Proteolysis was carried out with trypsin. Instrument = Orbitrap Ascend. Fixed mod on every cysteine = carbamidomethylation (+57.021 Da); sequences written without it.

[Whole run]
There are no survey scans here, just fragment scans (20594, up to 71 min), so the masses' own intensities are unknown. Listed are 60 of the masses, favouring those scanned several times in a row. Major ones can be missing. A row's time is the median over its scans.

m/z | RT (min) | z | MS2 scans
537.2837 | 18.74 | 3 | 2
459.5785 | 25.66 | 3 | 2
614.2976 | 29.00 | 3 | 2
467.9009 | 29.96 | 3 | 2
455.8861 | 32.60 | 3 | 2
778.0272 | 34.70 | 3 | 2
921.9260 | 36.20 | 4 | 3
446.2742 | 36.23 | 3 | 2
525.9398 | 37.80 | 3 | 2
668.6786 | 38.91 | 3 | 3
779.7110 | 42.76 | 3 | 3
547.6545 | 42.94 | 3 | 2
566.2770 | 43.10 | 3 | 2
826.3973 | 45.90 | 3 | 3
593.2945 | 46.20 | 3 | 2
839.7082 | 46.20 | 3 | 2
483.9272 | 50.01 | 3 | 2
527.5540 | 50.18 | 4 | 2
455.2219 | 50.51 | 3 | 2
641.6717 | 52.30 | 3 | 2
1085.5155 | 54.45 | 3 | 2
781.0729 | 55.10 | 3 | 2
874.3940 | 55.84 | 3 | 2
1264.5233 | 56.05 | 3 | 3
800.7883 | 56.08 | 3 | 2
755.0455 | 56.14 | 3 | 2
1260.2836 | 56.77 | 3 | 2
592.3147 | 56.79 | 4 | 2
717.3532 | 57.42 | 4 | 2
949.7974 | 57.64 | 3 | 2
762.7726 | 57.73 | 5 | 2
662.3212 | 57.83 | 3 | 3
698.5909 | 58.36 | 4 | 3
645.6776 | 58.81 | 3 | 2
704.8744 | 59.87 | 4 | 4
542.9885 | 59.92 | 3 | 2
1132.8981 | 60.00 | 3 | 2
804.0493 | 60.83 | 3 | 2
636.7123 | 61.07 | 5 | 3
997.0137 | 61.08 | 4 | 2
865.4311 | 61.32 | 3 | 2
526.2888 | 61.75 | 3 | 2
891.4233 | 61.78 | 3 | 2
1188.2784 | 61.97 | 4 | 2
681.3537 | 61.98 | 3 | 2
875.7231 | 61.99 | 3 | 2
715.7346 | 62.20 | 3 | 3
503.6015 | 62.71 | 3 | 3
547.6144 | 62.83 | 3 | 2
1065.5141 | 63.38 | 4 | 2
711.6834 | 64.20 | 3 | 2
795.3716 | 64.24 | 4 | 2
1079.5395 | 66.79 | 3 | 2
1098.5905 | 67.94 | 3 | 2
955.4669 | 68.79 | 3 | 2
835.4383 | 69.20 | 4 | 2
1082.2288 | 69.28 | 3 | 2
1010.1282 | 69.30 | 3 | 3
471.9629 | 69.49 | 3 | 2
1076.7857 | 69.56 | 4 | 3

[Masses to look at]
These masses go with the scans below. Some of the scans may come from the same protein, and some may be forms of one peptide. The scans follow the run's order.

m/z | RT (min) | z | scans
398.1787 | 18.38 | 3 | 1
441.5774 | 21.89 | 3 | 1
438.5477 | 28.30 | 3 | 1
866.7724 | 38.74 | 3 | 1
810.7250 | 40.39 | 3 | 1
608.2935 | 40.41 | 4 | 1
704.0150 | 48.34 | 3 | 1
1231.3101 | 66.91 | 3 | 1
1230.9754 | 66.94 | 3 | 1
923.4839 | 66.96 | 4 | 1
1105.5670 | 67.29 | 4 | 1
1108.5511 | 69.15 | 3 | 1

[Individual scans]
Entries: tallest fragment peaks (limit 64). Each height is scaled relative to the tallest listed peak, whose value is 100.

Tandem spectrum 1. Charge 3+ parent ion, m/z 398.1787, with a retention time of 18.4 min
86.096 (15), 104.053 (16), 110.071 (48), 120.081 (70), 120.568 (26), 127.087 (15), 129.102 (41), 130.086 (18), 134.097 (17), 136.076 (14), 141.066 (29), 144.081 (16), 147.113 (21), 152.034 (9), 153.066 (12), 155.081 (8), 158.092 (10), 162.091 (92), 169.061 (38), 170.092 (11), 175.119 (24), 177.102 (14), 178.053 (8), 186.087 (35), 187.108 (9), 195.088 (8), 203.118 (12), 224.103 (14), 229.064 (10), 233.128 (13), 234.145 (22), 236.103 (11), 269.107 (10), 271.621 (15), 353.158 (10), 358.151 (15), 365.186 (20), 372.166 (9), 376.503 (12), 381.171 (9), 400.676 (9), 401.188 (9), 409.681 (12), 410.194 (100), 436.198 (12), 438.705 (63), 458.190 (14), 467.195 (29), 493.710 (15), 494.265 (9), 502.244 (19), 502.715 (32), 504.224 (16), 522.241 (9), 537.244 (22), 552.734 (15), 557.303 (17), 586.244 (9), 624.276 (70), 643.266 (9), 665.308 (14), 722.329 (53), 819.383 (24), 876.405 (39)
Proposed peptide: ANMGPGYHMSK (0.99)
Fragment ions:
m/z 410.194: y(7) 2+
m/z 438.705: y(8) 2+
m/z 722.329: y(6)
m/z 110.071: imm(H)
m/z 129.102: y(1)-H2O
m/z 876.405: y(8)
m/z 169.061: b(2)-NH3
m/z 186.087: b(2)
m/z 819.383: y(7)
m/z 234.145: y(2)
m/z 147.113: y(1)
m/z 365.186: y(3)
m/z 502.244: y(4)
m/z 130.086: y(1)-NH3
m/z 504.224: y(9) 2+
m/z 104.053: imm(M)
m/z 552.734: y(10)-NH3 2+
m/z 127.087: int. GP-CO
m/z 358.151: int. GYH
m/z 665.308: y(5)
m/z 136.076: imm(Y)
m/z 353.158: y(6)-NH3 2+
m/z 269.107: int. HM
m/z 158.092: a(2)
m/z 401.188: y(7)-H2O 2+
m/z 586.244: int. PGYHM
m/z 155.081: int. GP

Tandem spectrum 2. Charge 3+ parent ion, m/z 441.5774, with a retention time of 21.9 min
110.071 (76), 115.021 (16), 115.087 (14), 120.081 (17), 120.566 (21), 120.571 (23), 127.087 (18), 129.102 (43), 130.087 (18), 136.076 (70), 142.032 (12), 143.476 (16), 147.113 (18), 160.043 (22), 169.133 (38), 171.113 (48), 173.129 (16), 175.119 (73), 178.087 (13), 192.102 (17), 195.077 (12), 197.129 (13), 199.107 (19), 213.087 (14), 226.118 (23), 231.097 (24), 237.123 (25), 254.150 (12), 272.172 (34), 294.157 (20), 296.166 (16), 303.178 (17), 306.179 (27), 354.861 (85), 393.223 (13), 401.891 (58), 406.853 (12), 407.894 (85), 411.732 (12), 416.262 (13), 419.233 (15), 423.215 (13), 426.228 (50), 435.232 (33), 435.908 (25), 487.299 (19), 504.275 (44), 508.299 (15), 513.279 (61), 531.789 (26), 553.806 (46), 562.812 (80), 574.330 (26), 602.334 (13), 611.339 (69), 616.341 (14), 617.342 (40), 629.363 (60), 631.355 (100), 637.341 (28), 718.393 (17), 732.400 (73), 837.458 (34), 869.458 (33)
Proposed peptide: TPVGVHTGSALQR (0.99)
Fragment ions:
m/z 631.355: y(6)
m/z 407.894: y(12) 3+
m/z 562.812: y(11) 2+
m/z 110.071: imm(H)
m/z 732.400: y(7)
m/z 175.119: y(1)
m/z 611.339: y(12) 2+
m/z 513.279: y(10) 2+
m/z 426.228: y(8)-H2O 2+
m/z 171.113: a(2)
m/z 553.806: y(11)-H2O 2+
m/z 504.275: y(10)-H2O 2+
m/z 169.133: int. PV-CO
m/z 869.458: y(8)
m/z 435.232: y(8) 2+
m/z 574.330: y(5)
m/z 294.157: int. GVH
m/z 199.107: b(2)
m/z 487.299: y(4)
m/z 303.178: y(2)
m/z 296.166: b(6) 2+
m/z 197.129: int. PV
m/z 602.334: y(12)-H2O 2+
m/z 393.223: int. VGVH
m/z 416.262: y(3)
m/z 254.150: int. PVG

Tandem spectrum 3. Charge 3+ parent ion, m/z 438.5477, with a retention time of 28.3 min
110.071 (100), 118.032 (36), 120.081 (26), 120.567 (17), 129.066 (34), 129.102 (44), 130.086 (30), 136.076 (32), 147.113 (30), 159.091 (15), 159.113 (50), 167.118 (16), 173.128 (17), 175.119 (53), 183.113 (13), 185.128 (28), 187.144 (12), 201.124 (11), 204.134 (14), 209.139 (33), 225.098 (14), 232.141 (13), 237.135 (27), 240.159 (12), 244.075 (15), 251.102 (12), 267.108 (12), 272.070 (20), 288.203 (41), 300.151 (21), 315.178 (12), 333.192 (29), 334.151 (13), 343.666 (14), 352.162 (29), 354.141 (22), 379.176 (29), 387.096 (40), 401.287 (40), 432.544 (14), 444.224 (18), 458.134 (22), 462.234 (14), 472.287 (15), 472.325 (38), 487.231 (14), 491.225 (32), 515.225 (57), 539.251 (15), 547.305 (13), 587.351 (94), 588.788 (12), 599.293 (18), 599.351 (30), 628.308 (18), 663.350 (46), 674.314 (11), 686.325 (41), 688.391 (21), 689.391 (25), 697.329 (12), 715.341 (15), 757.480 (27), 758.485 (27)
Proposed peptide: HVDYLSHEWK (0.99)
Fragment ions:
m/z 110.071: imm(H)
m/z 515.225: b(4)
m/z 129.102: y(1)-H2O
m/z 686.325: y(5)
m/z 209.139: a(2)
m/z 491.225: b(8) 2+
m/z 136.076: imm(Y)
m/z 147.113: y(1)
m/z 130.086: y(1)-NH3
m/z 352.162: b(3)
m/z 333.192: y(2)
m/z 237.135: b(2)
m/z 354.141: int. SHE
m/z 300.151: y(4) 2+
m/z 628.308: b(5)
m/z 444.224: y(3)-H2O
m/z 599.293: y(4)
m/z 715.341: b(6)
m/z 539.251: y(8) 2+
m/z 159.091: imm(W)
m/z 487.231: a(4)
m/z 343.666: y(5) 2+
m/z 462.234: y(3)
m/z 432.544: precursor-H2O 3+
m/z 334.151: b(3)-H2O
m/z 588.788: y(9) 2+
m/z 697.329: b(6)-H2O

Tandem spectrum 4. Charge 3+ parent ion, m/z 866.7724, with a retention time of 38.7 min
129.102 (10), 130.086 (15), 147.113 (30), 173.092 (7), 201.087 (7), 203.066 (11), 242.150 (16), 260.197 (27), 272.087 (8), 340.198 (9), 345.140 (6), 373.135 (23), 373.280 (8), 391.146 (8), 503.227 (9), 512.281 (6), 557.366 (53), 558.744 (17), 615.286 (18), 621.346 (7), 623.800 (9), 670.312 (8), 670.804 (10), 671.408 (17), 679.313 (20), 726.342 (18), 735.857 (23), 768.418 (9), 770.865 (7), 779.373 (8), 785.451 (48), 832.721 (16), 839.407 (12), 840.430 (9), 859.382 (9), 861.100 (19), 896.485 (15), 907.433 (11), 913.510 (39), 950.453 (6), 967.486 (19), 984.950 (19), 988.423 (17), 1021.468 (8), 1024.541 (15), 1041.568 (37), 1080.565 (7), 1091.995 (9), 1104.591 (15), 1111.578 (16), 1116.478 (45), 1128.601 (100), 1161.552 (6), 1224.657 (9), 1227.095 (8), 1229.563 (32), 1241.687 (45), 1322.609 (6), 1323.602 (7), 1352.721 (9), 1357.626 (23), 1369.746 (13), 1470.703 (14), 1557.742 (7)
Proposed peptide: SDSTPNKEEQLQLSQQNNPSLIK (0.99)
Fragment ions:
m/z 1128.601: y(10)
m/z 557.366: y(5)
m/z 785.451: y(7)
m/z 1241.687: y(11)
m/z 1116.478: b(10)
m/z 913.510: y(8)
m/z 1041.568: y(9)
m/z 1229.563: b(11)
m/z 147.113: y(1)
m/z 260.197: y(2)
m/z 373.135: b(4)-H2O
m/z 735.857: b(13) 2+
m/z 1357.626: b(12)
m/z 679.313: b(12) 2+
m/z 861.100: precursor-NH3 3+
m/z 615.286: b(11) 2+
m/z 726.342: int. PNKEEQ
m/z 988.423: b(9)
m/z 671.408: y(6)
m/z 558.744: b(10) 2+
m/z 1111.578: y(10)-NH3
m/z 242.150: int. QL
m/z 1024.541: y(9)-NH3
m/z 1104.591: y(19) 2+
m/z 130.086: y(1)-NH3
m/z 896.485: y(8)-NH3
m/z 1470.703: b(13)
m/z 1369.746: y(12)
m/z 907.433: b(16) 2+
m/z 203.066: b(2)
m/z 670.804: b(12)-NH3 2+
m/z 129.102: y(1)-H2O
m/z 340.198: int. PNK
m/z 1224.657: y(11)-NH3
m/z 1352.721: y(12)-NH3
m/z 768.418: y(7)-NH3
m/z 859.382: b(8)
m/z 272.087: b(3)-H2O
m/z 391.146: b(4)
m/z 779.373: b(14) 2+
m/z 373.280: y(3)
m/z 670.312: b(12)-H2O 2+
m/z 1021.468: b(18) 2+
m/z 621.346: y(11) 2+
m/z 1557.742: b(14)
m/z 770.865: b(14)-NH3 2+
m/z 512.281: y(9)-H2O 2+
m/z 1161.552: b(21)-NH3 2+

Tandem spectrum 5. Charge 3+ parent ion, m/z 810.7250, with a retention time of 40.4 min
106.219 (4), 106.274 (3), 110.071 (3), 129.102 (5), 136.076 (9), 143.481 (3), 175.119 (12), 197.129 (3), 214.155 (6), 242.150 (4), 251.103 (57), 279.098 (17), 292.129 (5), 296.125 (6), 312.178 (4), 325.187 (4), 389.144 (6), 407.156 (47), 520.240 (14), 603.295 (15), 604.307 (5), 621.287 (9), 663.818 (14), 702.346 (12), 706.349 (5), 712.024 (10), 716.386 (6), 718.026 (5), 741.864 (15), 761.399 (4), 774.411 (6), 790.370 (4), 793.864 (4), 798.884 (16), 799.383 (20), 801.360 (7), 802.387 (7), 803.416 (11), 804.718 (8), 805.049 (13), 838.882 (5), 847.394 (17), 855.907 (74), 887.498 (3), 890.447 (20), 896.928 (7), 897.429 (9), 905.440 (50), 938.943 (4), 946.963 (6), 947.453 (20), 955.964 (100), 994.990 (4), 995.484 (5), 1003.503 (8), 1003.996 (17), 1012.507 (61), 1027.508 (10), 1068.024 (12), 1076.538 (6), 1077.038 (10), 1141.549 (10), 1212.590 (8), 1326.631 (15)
Proposed peptide: DYQLTVNNGVNANHSSIGSFHR (0.99)
Fragment ions:
m/z 955.964: y(18) 2+
m/z 855.907: y(16) 2+
m/z 1012.507: y(19) 2+
m/z 251.103: a(2)
m/z 905.440: y(17) 2+
m/z 407.156: b(3)
m/z 890.447: y(8)
m/z 947.453: y(18)-NH3 2+
m/z 799.383: y(15) 2+ iso1
m/z 1003.996: y(19)-NH3 2+
m/z 847.394: y(16)-NH3 2+
m/z 279.098: b(2)
m/z 798.884: y(15) 2+
m/z 741.864: y(14) 2+
m/z 1326.631: y(12)
m/z 603.295: y(5)
m/z 520.240: b(4)
m/z 663.818: y(12) 2+
m/z 805.049: precursor-NH3 3+
m/z 1068.024: y(20)-NH3 2+
m/z 175.119: y(1)
m/z 702.346: b(6)-H2O
m/z 803.416: y(7)
m/z 1077.038: y(20) 2+ iso1
m/z 1141.549: y(10)
m/z 1027.508: y(9)
m/z 897.429: y(17)-NH3 2+ iso1
m/z 136.076: imm(Y)
m/z 621.287: b(5)
m/z 1003.503: y(19)-H2O 2+
m/z 804.718: precursor-H2O 3+
m/z 1212.590: y(11)
m/z 896.928: y(17)-NH3 2+
m/z 946.963: y(18)-H2O 2+
m/z 1076.538: y(20) 2+
m/z 214.155: int. QL-CO
m/z 716.386: y(6)
m/z 389.144: b(3)-H2O
m/z 718.026: y(20) 3+
m/z 292.129: int. YQ
m/z 242.150: int. QL
m/z 790.370: y(15)-NH3 2+
m/z 312.178: y(2)
m/z 110.071: imm(H)

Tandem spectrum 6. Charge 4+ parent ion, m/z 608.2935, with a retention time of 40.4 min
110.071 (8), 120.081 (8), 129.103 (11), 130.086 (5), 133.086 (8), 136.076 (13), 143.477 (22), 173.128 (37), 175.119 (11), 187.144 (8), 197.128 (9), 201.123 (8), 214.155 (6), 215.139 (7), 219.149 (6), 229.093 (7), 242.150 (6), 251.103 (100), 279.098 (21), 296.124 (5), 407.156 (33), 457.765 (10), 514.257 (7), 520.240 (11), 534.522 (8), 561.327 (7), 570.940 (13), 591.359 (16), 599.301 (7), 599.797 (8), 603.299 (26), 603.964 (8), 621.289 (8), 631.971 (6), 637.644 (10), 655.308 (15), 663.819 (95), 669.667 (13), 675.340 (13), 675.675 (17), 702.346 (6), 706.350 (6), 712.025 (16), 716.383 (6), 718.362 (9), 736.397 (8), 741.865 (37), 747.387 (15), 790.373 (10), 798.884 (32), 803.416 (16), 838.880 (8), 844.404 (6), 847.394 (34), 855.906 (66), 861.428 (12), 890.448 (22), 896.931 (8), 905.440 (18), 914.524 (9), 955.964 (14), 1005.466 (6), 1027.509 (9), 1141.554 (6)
Same neutral mass as scan 5, in a different charge state and at about the same time. The peaks in common include that scan's y(9), y(10), y(12) 2+, y(14) 2+, y(15) 2+, y(16) 2+, y(17) 2+ and y(18) 2+.
Proposed peptide: DYQLTVNNGVNANHSSIGSFHR (0.99)
Fragment ions:
m/z 251.103: a(2)
m/z 663.819: y(12) 2+
m/z 855.906: y(16) 2+
m/z 173.128: int. TV-CO
m/z 741.865: y(14) 2+
m/z 847.394: y(16)-NH3 2+
m/z 407.156: b(3)
m/z 798.884: y(15) 2+
m/z 603.299: y(5)
m/z 890.448: y(8)
m/z 279.098: b(2)
m/z 905.440: y(17) 2+
m/z 675.675: y(19) 3+ iso1
m/z 803.416: y(7)
m/z 655.308: y(12)-NH3 2+
m/z 955.964: y(18) 2+
m/z 136.076: imm(Y)
m/z 570.940: y(16) 3+
m/z 675.340: y(19) 3+
m/z 175.119: y(1)
m/z 520.240: b(4)
m/z 790.373: y(15)-NH3 2+
m/z 637.644: y(18) 3+
m/z 197.128: int. LT-H2O
m/z 1027.509: y(9)
m/z 621.289: b(5)
m/z 896.931: y(17)-NH3 2+
m/z 120.081: imm(F)
m/z 187.144: int. LT-CO
m/z 603.964: y(17) 3+
m/z 201.123: int. TV
m/z 110.071: imm(H)
m/z 215.139: int. LT
m/z 514.257: y(9) 2+
m/z 229.093: int. NN
m/z 702.346: b(6)-H2O
m/z 1005.466: b(9)
m/z 214.155: int. QL-CO
m/z 716.383: y(6)
m/z 1141.554: y(10)
m/z 242.150: int. QL

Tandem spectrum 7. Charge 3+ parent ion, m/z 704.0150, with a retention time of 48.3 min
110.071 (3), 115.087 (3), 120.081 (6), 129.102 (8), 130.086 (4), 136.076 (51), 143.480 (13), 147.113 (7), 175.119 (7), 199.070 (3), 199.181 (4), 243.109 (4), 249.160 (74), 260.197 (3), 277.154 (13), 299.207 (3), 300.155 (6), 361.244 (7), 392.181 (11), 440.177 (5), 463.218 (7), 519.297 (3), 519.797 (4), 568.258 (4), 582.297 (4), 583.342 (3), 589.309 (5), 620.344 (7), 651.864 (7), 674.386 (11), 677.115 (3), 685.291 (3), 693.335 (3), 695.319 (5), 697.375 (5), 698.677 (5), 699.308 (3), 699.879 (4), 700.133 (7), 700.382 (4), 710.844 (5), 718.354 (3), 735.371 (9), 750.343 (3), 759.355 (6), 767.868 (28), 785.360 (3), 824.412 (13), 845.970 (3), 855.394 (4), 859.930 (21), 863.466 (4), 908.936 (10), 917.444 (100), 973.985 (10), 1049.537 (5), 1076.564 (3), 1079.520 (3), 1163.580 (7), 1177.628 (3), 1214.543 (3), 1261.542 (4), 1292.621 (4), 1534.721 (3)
Proposed peptide: YIDAINQENWKDCVTLK (0.99)
Fragment ions:
m/z 917.444: y(15) 2+
m/z 249.160: a(2)
m/z 136.076: imm(Y)
m/z 767.868: y(12) 2+
m/z 859.930: y(14) 2+
m/z 277.154: b(2)
m/z 824.412: y(13) 2+
m/z 392.181: b(3)
m/z 908.936: y(15)-NH3 2+
m/z 973.985: y(16) 2+
m/z 735.371: y(6)
m/z 129.102: y(1)-H2O
m/z 463.218: b(4)
m/z 147.113: y(1)
m/z 361.244: y(3)
m/z 620.344: y(5)
m/z 1163.580: y(9)
m/z 300.155: int. IDA
m/z 759.355: y(12)-NH3 2+
m/z 1049.537: y(8)
m/z 710.844: y(11) 2+
m/z 1292.621: y(10)
m/z 130.086: y(1)-NH3
m/z 863.466: y(7)
m/z 582.297: y(9) 2+
m/z 243.109: int. NQ
m/z 260.197: y(2)
m/z 1534.721: y(12)

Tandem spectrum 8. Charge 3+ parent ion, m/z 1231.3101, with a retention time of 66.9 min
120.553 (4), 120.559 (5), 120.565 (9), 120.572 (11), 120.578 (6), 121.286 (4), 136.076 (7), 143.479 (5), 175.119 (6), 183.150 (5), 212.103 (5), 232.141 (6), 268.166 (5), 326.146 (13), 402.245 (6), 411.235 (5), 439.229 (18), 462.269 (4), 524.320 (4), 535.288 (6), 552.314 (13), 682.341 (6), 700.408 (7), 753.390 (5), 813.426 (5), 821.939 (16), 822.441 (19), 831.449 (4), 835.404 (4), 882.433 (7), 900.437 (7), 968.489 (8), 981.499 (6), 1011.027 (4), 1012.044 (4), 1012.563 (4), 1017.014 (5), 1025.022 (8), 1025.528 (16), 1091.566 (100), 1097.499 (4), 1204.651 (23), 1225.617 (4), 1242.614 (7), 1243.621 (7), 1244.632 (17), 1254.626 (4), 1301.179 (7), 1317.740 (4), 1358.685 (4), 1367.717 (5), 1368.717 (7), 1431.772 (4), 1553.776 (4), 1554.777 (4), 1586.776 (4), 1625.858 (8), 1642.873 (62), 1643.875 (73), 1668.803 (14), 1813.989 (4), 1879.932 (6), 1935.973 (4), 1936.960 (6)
Proposed peptide: YFNPIGAHPSGLIGEDPLGIPNNLLPYMAQVAVGR at M+1 (0.40) or YFNPIGAHPSGLIGEDPLGIPN[Deamidated]NLLPYMAQVAVGR (0.30) or none of these (0.30)
The extra dalton could be deamidation or an isotope peak.
Fragment ions, taking the likeliest candidate:
m/z 1091.566: y(10)
m/z 1643.875: y(15) iso1
m/z 1642.873: y(15)
m/z 1204.651: y(11)
m/z 822.441: y(15) 2+ iso1
m/z 439.229: int. IPNN
m/z 1025.528: b(20) 2+ iso1
m/z 821.939: y(15) 2+
m/z 1668.803: b(16)
m/z 552.314: int. PNNLL
m/z 326.146: int. PNN
m/z 968.489: b(19) 2+
m/z 1025.022: b(20) 2+
m/z 1625.858: y(15)-NH3
m/z 136.076: imm(Y)
m/z 900.437: b(8)
m/z 1368.717: b(13) iso1
m/z 882.433: b(8)-H2O
m/z 700.408: y(7)
m/z 402.245: y(4)
m/z 175.119: y(1)
m/z 232.141: y(2)
m/z 1367.717: b(13)
m/z 212.103: int. NP
m/z 813.426: y(15)-NH3 2+
m/z 268.166: int. PIG
m/z 1317.740: y(12)
m/z 1554.777: b(15) iso1
m/z 831.449: y(8)
m/z 1935.973: b(19)
m/z 1553.776: b(15)
m/z 1431.772: y(13)
m/z 1254.626: b(12)

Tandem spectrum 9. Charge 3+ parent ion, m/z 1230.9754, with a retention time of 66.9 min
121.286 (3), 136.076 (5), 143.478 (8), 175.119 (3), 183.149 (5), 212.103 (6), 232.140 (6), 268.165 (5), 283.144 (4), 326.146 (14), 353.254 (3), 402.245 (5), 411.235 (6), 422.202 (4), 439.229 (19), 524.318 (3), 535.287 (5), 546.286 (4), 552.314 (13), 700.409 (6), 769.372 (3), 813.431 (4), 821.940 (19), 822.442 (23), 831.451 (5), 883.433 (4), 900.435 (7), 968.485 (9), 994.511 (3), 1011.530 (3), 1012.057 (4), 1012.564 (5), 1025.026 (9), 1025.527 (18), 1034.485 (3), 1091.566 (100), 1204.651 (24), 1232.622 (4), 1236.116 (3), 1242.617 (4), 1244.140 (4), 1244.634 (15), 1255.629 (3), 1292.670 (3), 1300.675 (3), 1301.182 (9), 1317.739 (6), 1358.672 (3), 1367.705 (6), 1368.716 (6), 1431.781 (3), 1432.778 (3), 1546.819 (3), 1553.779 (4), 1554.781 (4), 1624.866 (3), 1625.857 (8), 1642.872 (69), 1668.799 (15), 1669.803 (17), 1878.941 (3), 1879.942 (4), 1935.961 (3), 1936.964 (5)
Proposed peptide: YFNPIGAHPSGLIGEDPLGIPNNLLPYMAQVAVGR (0.99)
Fragment ions:
m/z 1091.566: y(10)
m/z 1642.872: y(15)
m/z 1204.651: y(11)
m/z 822.442: y(15) 2+ iso1
m/z 821.940: y(15) 2+
m/z 439.229: int. IPNN
m/z 1025.527: b(20) 2+ iso1
m/z 1669.803: b(16) iso1
m/z 1668.799: b(16)
m/z 326.146: int. PNN
m/z 552.314: int. PNNLL
m/z 1301.182: b(25) 2+ iso1
m/z 1025.026: b(20) 2+
m/z 968.485: b(19) 2+
m/z 1625.857: y(15)-NH3
m/z 900.435: b(8)
m/z 1368.716: b(13) iso1
m/z 700.409: y(7)
m/z 232.140: y(2)
m/z 1317.739: y(12)
m/z 1367.705: b(13)
m/z 212.103: int. NP
m/z 831.451: y(8)
m/z 1012.564: y(19) 2+ iso1
m/z 402.245: y(4)
m/z 136.076: imm(Y)
m/z 268.165: int. PIG
m/z 1936.964: b(19) iso1
m/z 1879.942: b(18) iso1
m/z 283.144: a(2)
m/z 1554.781: b(15) iso1
m/z 813.431: y(15)-NH3 2+
m/z 1244.140: b(24) 2+
m/z 1012.057: y(19) 2+
m/z 546.286: y(10) 2+
m/z 883.433: b(17) 2+
m/z 1553.779: b(15)
m/z 1432.778: y(13) iso1
m/z 1431.781: y(13)
m/z 1624.866: y(32)-H2O 2+
m/z 1935.961: b(19)
m/z 1878.941: b(18)
m/z 1300.675: b(25) 2+
m/z 994.511: y(9)
m/z 175.119: y(1)

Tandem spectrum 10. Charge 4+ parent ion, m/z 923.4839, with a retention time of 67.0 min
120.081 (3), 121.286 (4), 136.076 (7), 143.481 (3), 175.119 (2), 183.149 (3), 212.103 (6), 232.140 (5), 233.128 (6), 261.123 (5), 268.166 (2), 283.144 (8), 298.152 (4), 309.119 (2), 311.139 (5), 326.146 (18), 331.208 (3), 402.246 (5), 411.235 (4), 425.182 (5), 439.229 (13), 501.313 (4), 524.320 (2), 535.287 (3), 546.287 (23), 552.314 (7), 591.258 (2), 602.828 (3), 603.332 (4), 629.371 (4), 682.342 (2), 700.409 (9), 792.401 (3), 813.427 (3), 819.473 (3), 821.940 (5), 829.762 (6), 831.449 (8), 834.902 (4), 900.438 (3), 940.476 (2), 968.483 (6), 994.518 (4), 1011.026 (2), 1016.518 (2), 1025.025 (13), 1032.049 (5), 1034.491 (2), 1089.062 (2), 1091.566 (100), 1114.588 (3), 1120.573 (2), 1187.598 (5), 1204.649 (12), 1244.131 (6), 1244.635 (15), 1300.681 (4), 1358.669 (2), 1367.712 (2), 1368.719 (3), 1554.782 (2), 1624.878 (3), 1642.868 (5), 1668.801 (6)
Same neutral mass as scan 9, at another charge and at about the same time. Recurring here: that scan's y(7), y(8), y(9), y(10), y(10) 2+, y(11), y(15) and y(15) 2+.
Proposed peptide: YFNPIGAHPSGLIGEDPLGIPNNLLPYMAQVAVGR (0.99)
Fragment ions:
m/z 1091.566: y(10)
m/z 546.287: y(10) 2+
m/z 326.146: int. PNN
m/z 1244.635: b(24) 2+ iso1
m/z 439.229: int. IPNN
m/z 1025.025: b(20) 2+
m/z 1204.649: y(11)
m/z 700.409: y(7)
m/z 831.449: y(8)
m/z 283.144: a(2)
m/z 136.076: imm(Y)
m/z 552.314: int. PNNLL
m/z 968.483: b(19) 2+
m/z 1668.801: b(16)
m/z 233.128: int. PY-CO
m/z 1244.131: b(24) 2+
m/z 212.103: int. NP
m/z 821.940: y(15) 2+
m/z 1187.598: b(23) 2+
m/z 425.182: b(3)
m/z 261.123: int. PY
m/z 311.139: b(2)
m/z 1642.868: y(15)
m/z 232.140: y(2)
m/z 402.246: y(4)
m/z 834.902: b(16) 2+
m/z 994.518: y(9)
m/z 1300.681: b(25) 2+
m/z 629.371: y(6)
m/z 603.332: y(11) 2+ iso1
m/z 501.313: y(5)
m/z 1624.878: y(32)-H2O 2+
m/z 602.828: y(11) 2+
m/z 1368.719: b(13) iso1
m/z 900.438: b(8)
m/z 813.427: y(15)-NH3 2+
m/z 331.208: y(3)
m/z 120.081: imm(F)
m/z 1367.712: b(13)
m/z 268.166: int. PIG
m/z 591.258: int. PYMAQ
m/z 175.119: y(1)
m/z 1016.518: b(20)-NH3 2+

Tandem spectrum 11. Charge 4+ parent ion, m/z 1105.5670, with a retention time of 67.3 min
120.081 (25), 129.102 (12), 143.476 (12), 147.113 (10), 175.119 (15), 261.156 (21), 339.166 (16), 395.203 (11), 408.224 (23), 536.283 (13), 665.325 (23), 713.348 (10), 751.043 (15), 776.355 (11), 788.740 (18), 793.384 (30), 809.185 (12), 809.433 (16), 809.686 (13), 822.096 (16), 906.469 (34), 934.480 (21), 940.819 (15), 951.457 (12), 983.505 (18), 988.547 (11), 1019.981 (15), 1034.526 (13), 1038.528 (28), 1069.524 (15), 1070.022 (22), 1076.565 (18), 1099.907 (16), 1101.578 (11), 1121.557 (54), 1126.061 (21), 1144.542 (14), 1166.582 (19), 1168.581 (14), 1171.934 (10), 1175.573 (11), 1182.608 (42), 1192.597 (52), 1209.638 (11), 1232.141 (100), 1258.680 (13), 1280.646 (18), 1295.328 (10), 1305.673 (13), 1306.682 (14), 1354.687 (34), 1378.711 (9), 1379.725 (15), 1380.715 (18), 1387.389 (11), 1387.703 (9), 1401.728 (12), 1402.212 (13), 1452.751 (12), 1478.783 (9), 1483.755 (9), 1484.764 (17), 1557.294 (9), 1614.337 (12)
Proposed peptide: no reliable match

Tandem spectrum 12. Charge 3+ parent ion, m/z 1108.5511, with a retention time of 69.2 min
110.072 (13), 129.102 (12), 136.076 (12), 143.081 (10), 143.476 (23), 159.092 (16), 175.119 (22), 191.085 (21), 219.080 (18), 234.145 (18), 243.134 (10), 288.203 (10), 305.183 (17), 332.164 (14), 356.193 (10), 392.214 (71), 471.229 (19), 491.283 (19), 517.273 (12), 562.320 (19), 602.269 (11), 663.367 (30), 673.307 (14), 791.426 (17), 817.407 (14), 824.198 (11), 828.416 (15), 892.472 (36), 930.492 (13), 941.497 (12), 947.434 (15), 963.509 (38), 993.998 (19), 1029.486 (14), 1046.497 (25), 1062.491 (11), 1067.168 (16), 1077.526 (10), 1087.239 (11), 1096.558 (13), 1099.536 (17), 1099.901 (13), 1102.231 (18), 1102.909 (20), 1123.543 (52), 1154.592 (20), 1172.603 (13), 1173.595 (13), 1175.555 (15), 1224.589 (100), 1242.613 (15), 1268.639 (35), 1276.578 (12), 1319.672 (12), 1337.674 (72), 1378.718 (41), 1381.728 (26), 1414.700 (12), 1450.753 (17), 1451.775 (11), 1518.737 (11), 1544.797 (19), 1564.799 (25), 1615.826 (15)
Proposed peptide: SMIWNSDLVETLELQNLLTCATQTAVSASK (0.99)
Fragment ions:
m/z 1224.589: y(12)
m/z 1337.674: y(13)
m/z 392.214: y(4)
m/z 1123.543: y(11)
m/z 963.509: y(10)
m/z 892.472: y(9)
m/z 663.367: y(7)
m/z 1046.497: b(9)
m/z 1564.799: y(15)
m/z 191.085: a(2)
m/z 491.283: y(5)
m/z 562.320: y(6)
m/z 234.145: y(2)
m/z 219.080: b(2)
m/z 791.426: y(8)
m/z 1450.753: y(14)
m/z 305.183: y(3)
m/z 159.092: imm(W)
m/z 947.434: b(8)
m/z 332.164: b(3)
m/z 129.102: y(1)-H2O
m/z 1276.578: b(11)
m/z 1319.672: y(13)-H2O
m/z 243.134: int. LE
m/z 356.193: int. LQN

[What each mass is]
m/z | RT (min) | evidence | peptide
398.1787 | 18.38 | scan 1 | ANMGPGYHMSK
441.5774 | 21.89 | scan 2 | TPVGVHTGSALQR
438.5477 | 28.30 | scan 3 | HVDYLSHEWK
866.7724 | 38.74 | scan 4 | SDSTPNKEEQLQLSQQNNPSLIK
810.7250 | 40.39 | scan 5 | DYQLTVNNGVNANHSSIGSFHR
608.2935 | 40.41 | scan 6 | DYQLTVNNGVNANHSSIGSFHR
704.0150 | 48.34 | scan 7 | YIDAINQENWKDCVTLK
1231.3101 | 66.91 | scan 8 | YFNPIGAHPSGLIGEDPLGIPNNLLPYMAQVAVGR at M+1 (only a guess)
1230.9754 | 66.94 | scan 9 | YFNPIGAHPSGLIGEDPLGIPNNLLPYMAQVAVGR
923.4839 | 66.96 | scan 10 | YFNPIGAHPSGLIGEDPLGIPNNLLPYMAQVAVGR
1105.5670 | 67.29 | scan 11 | unlabelled
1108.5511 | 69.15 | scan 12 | SMIWNSDLVETLELQNLLTCATQTAVSASK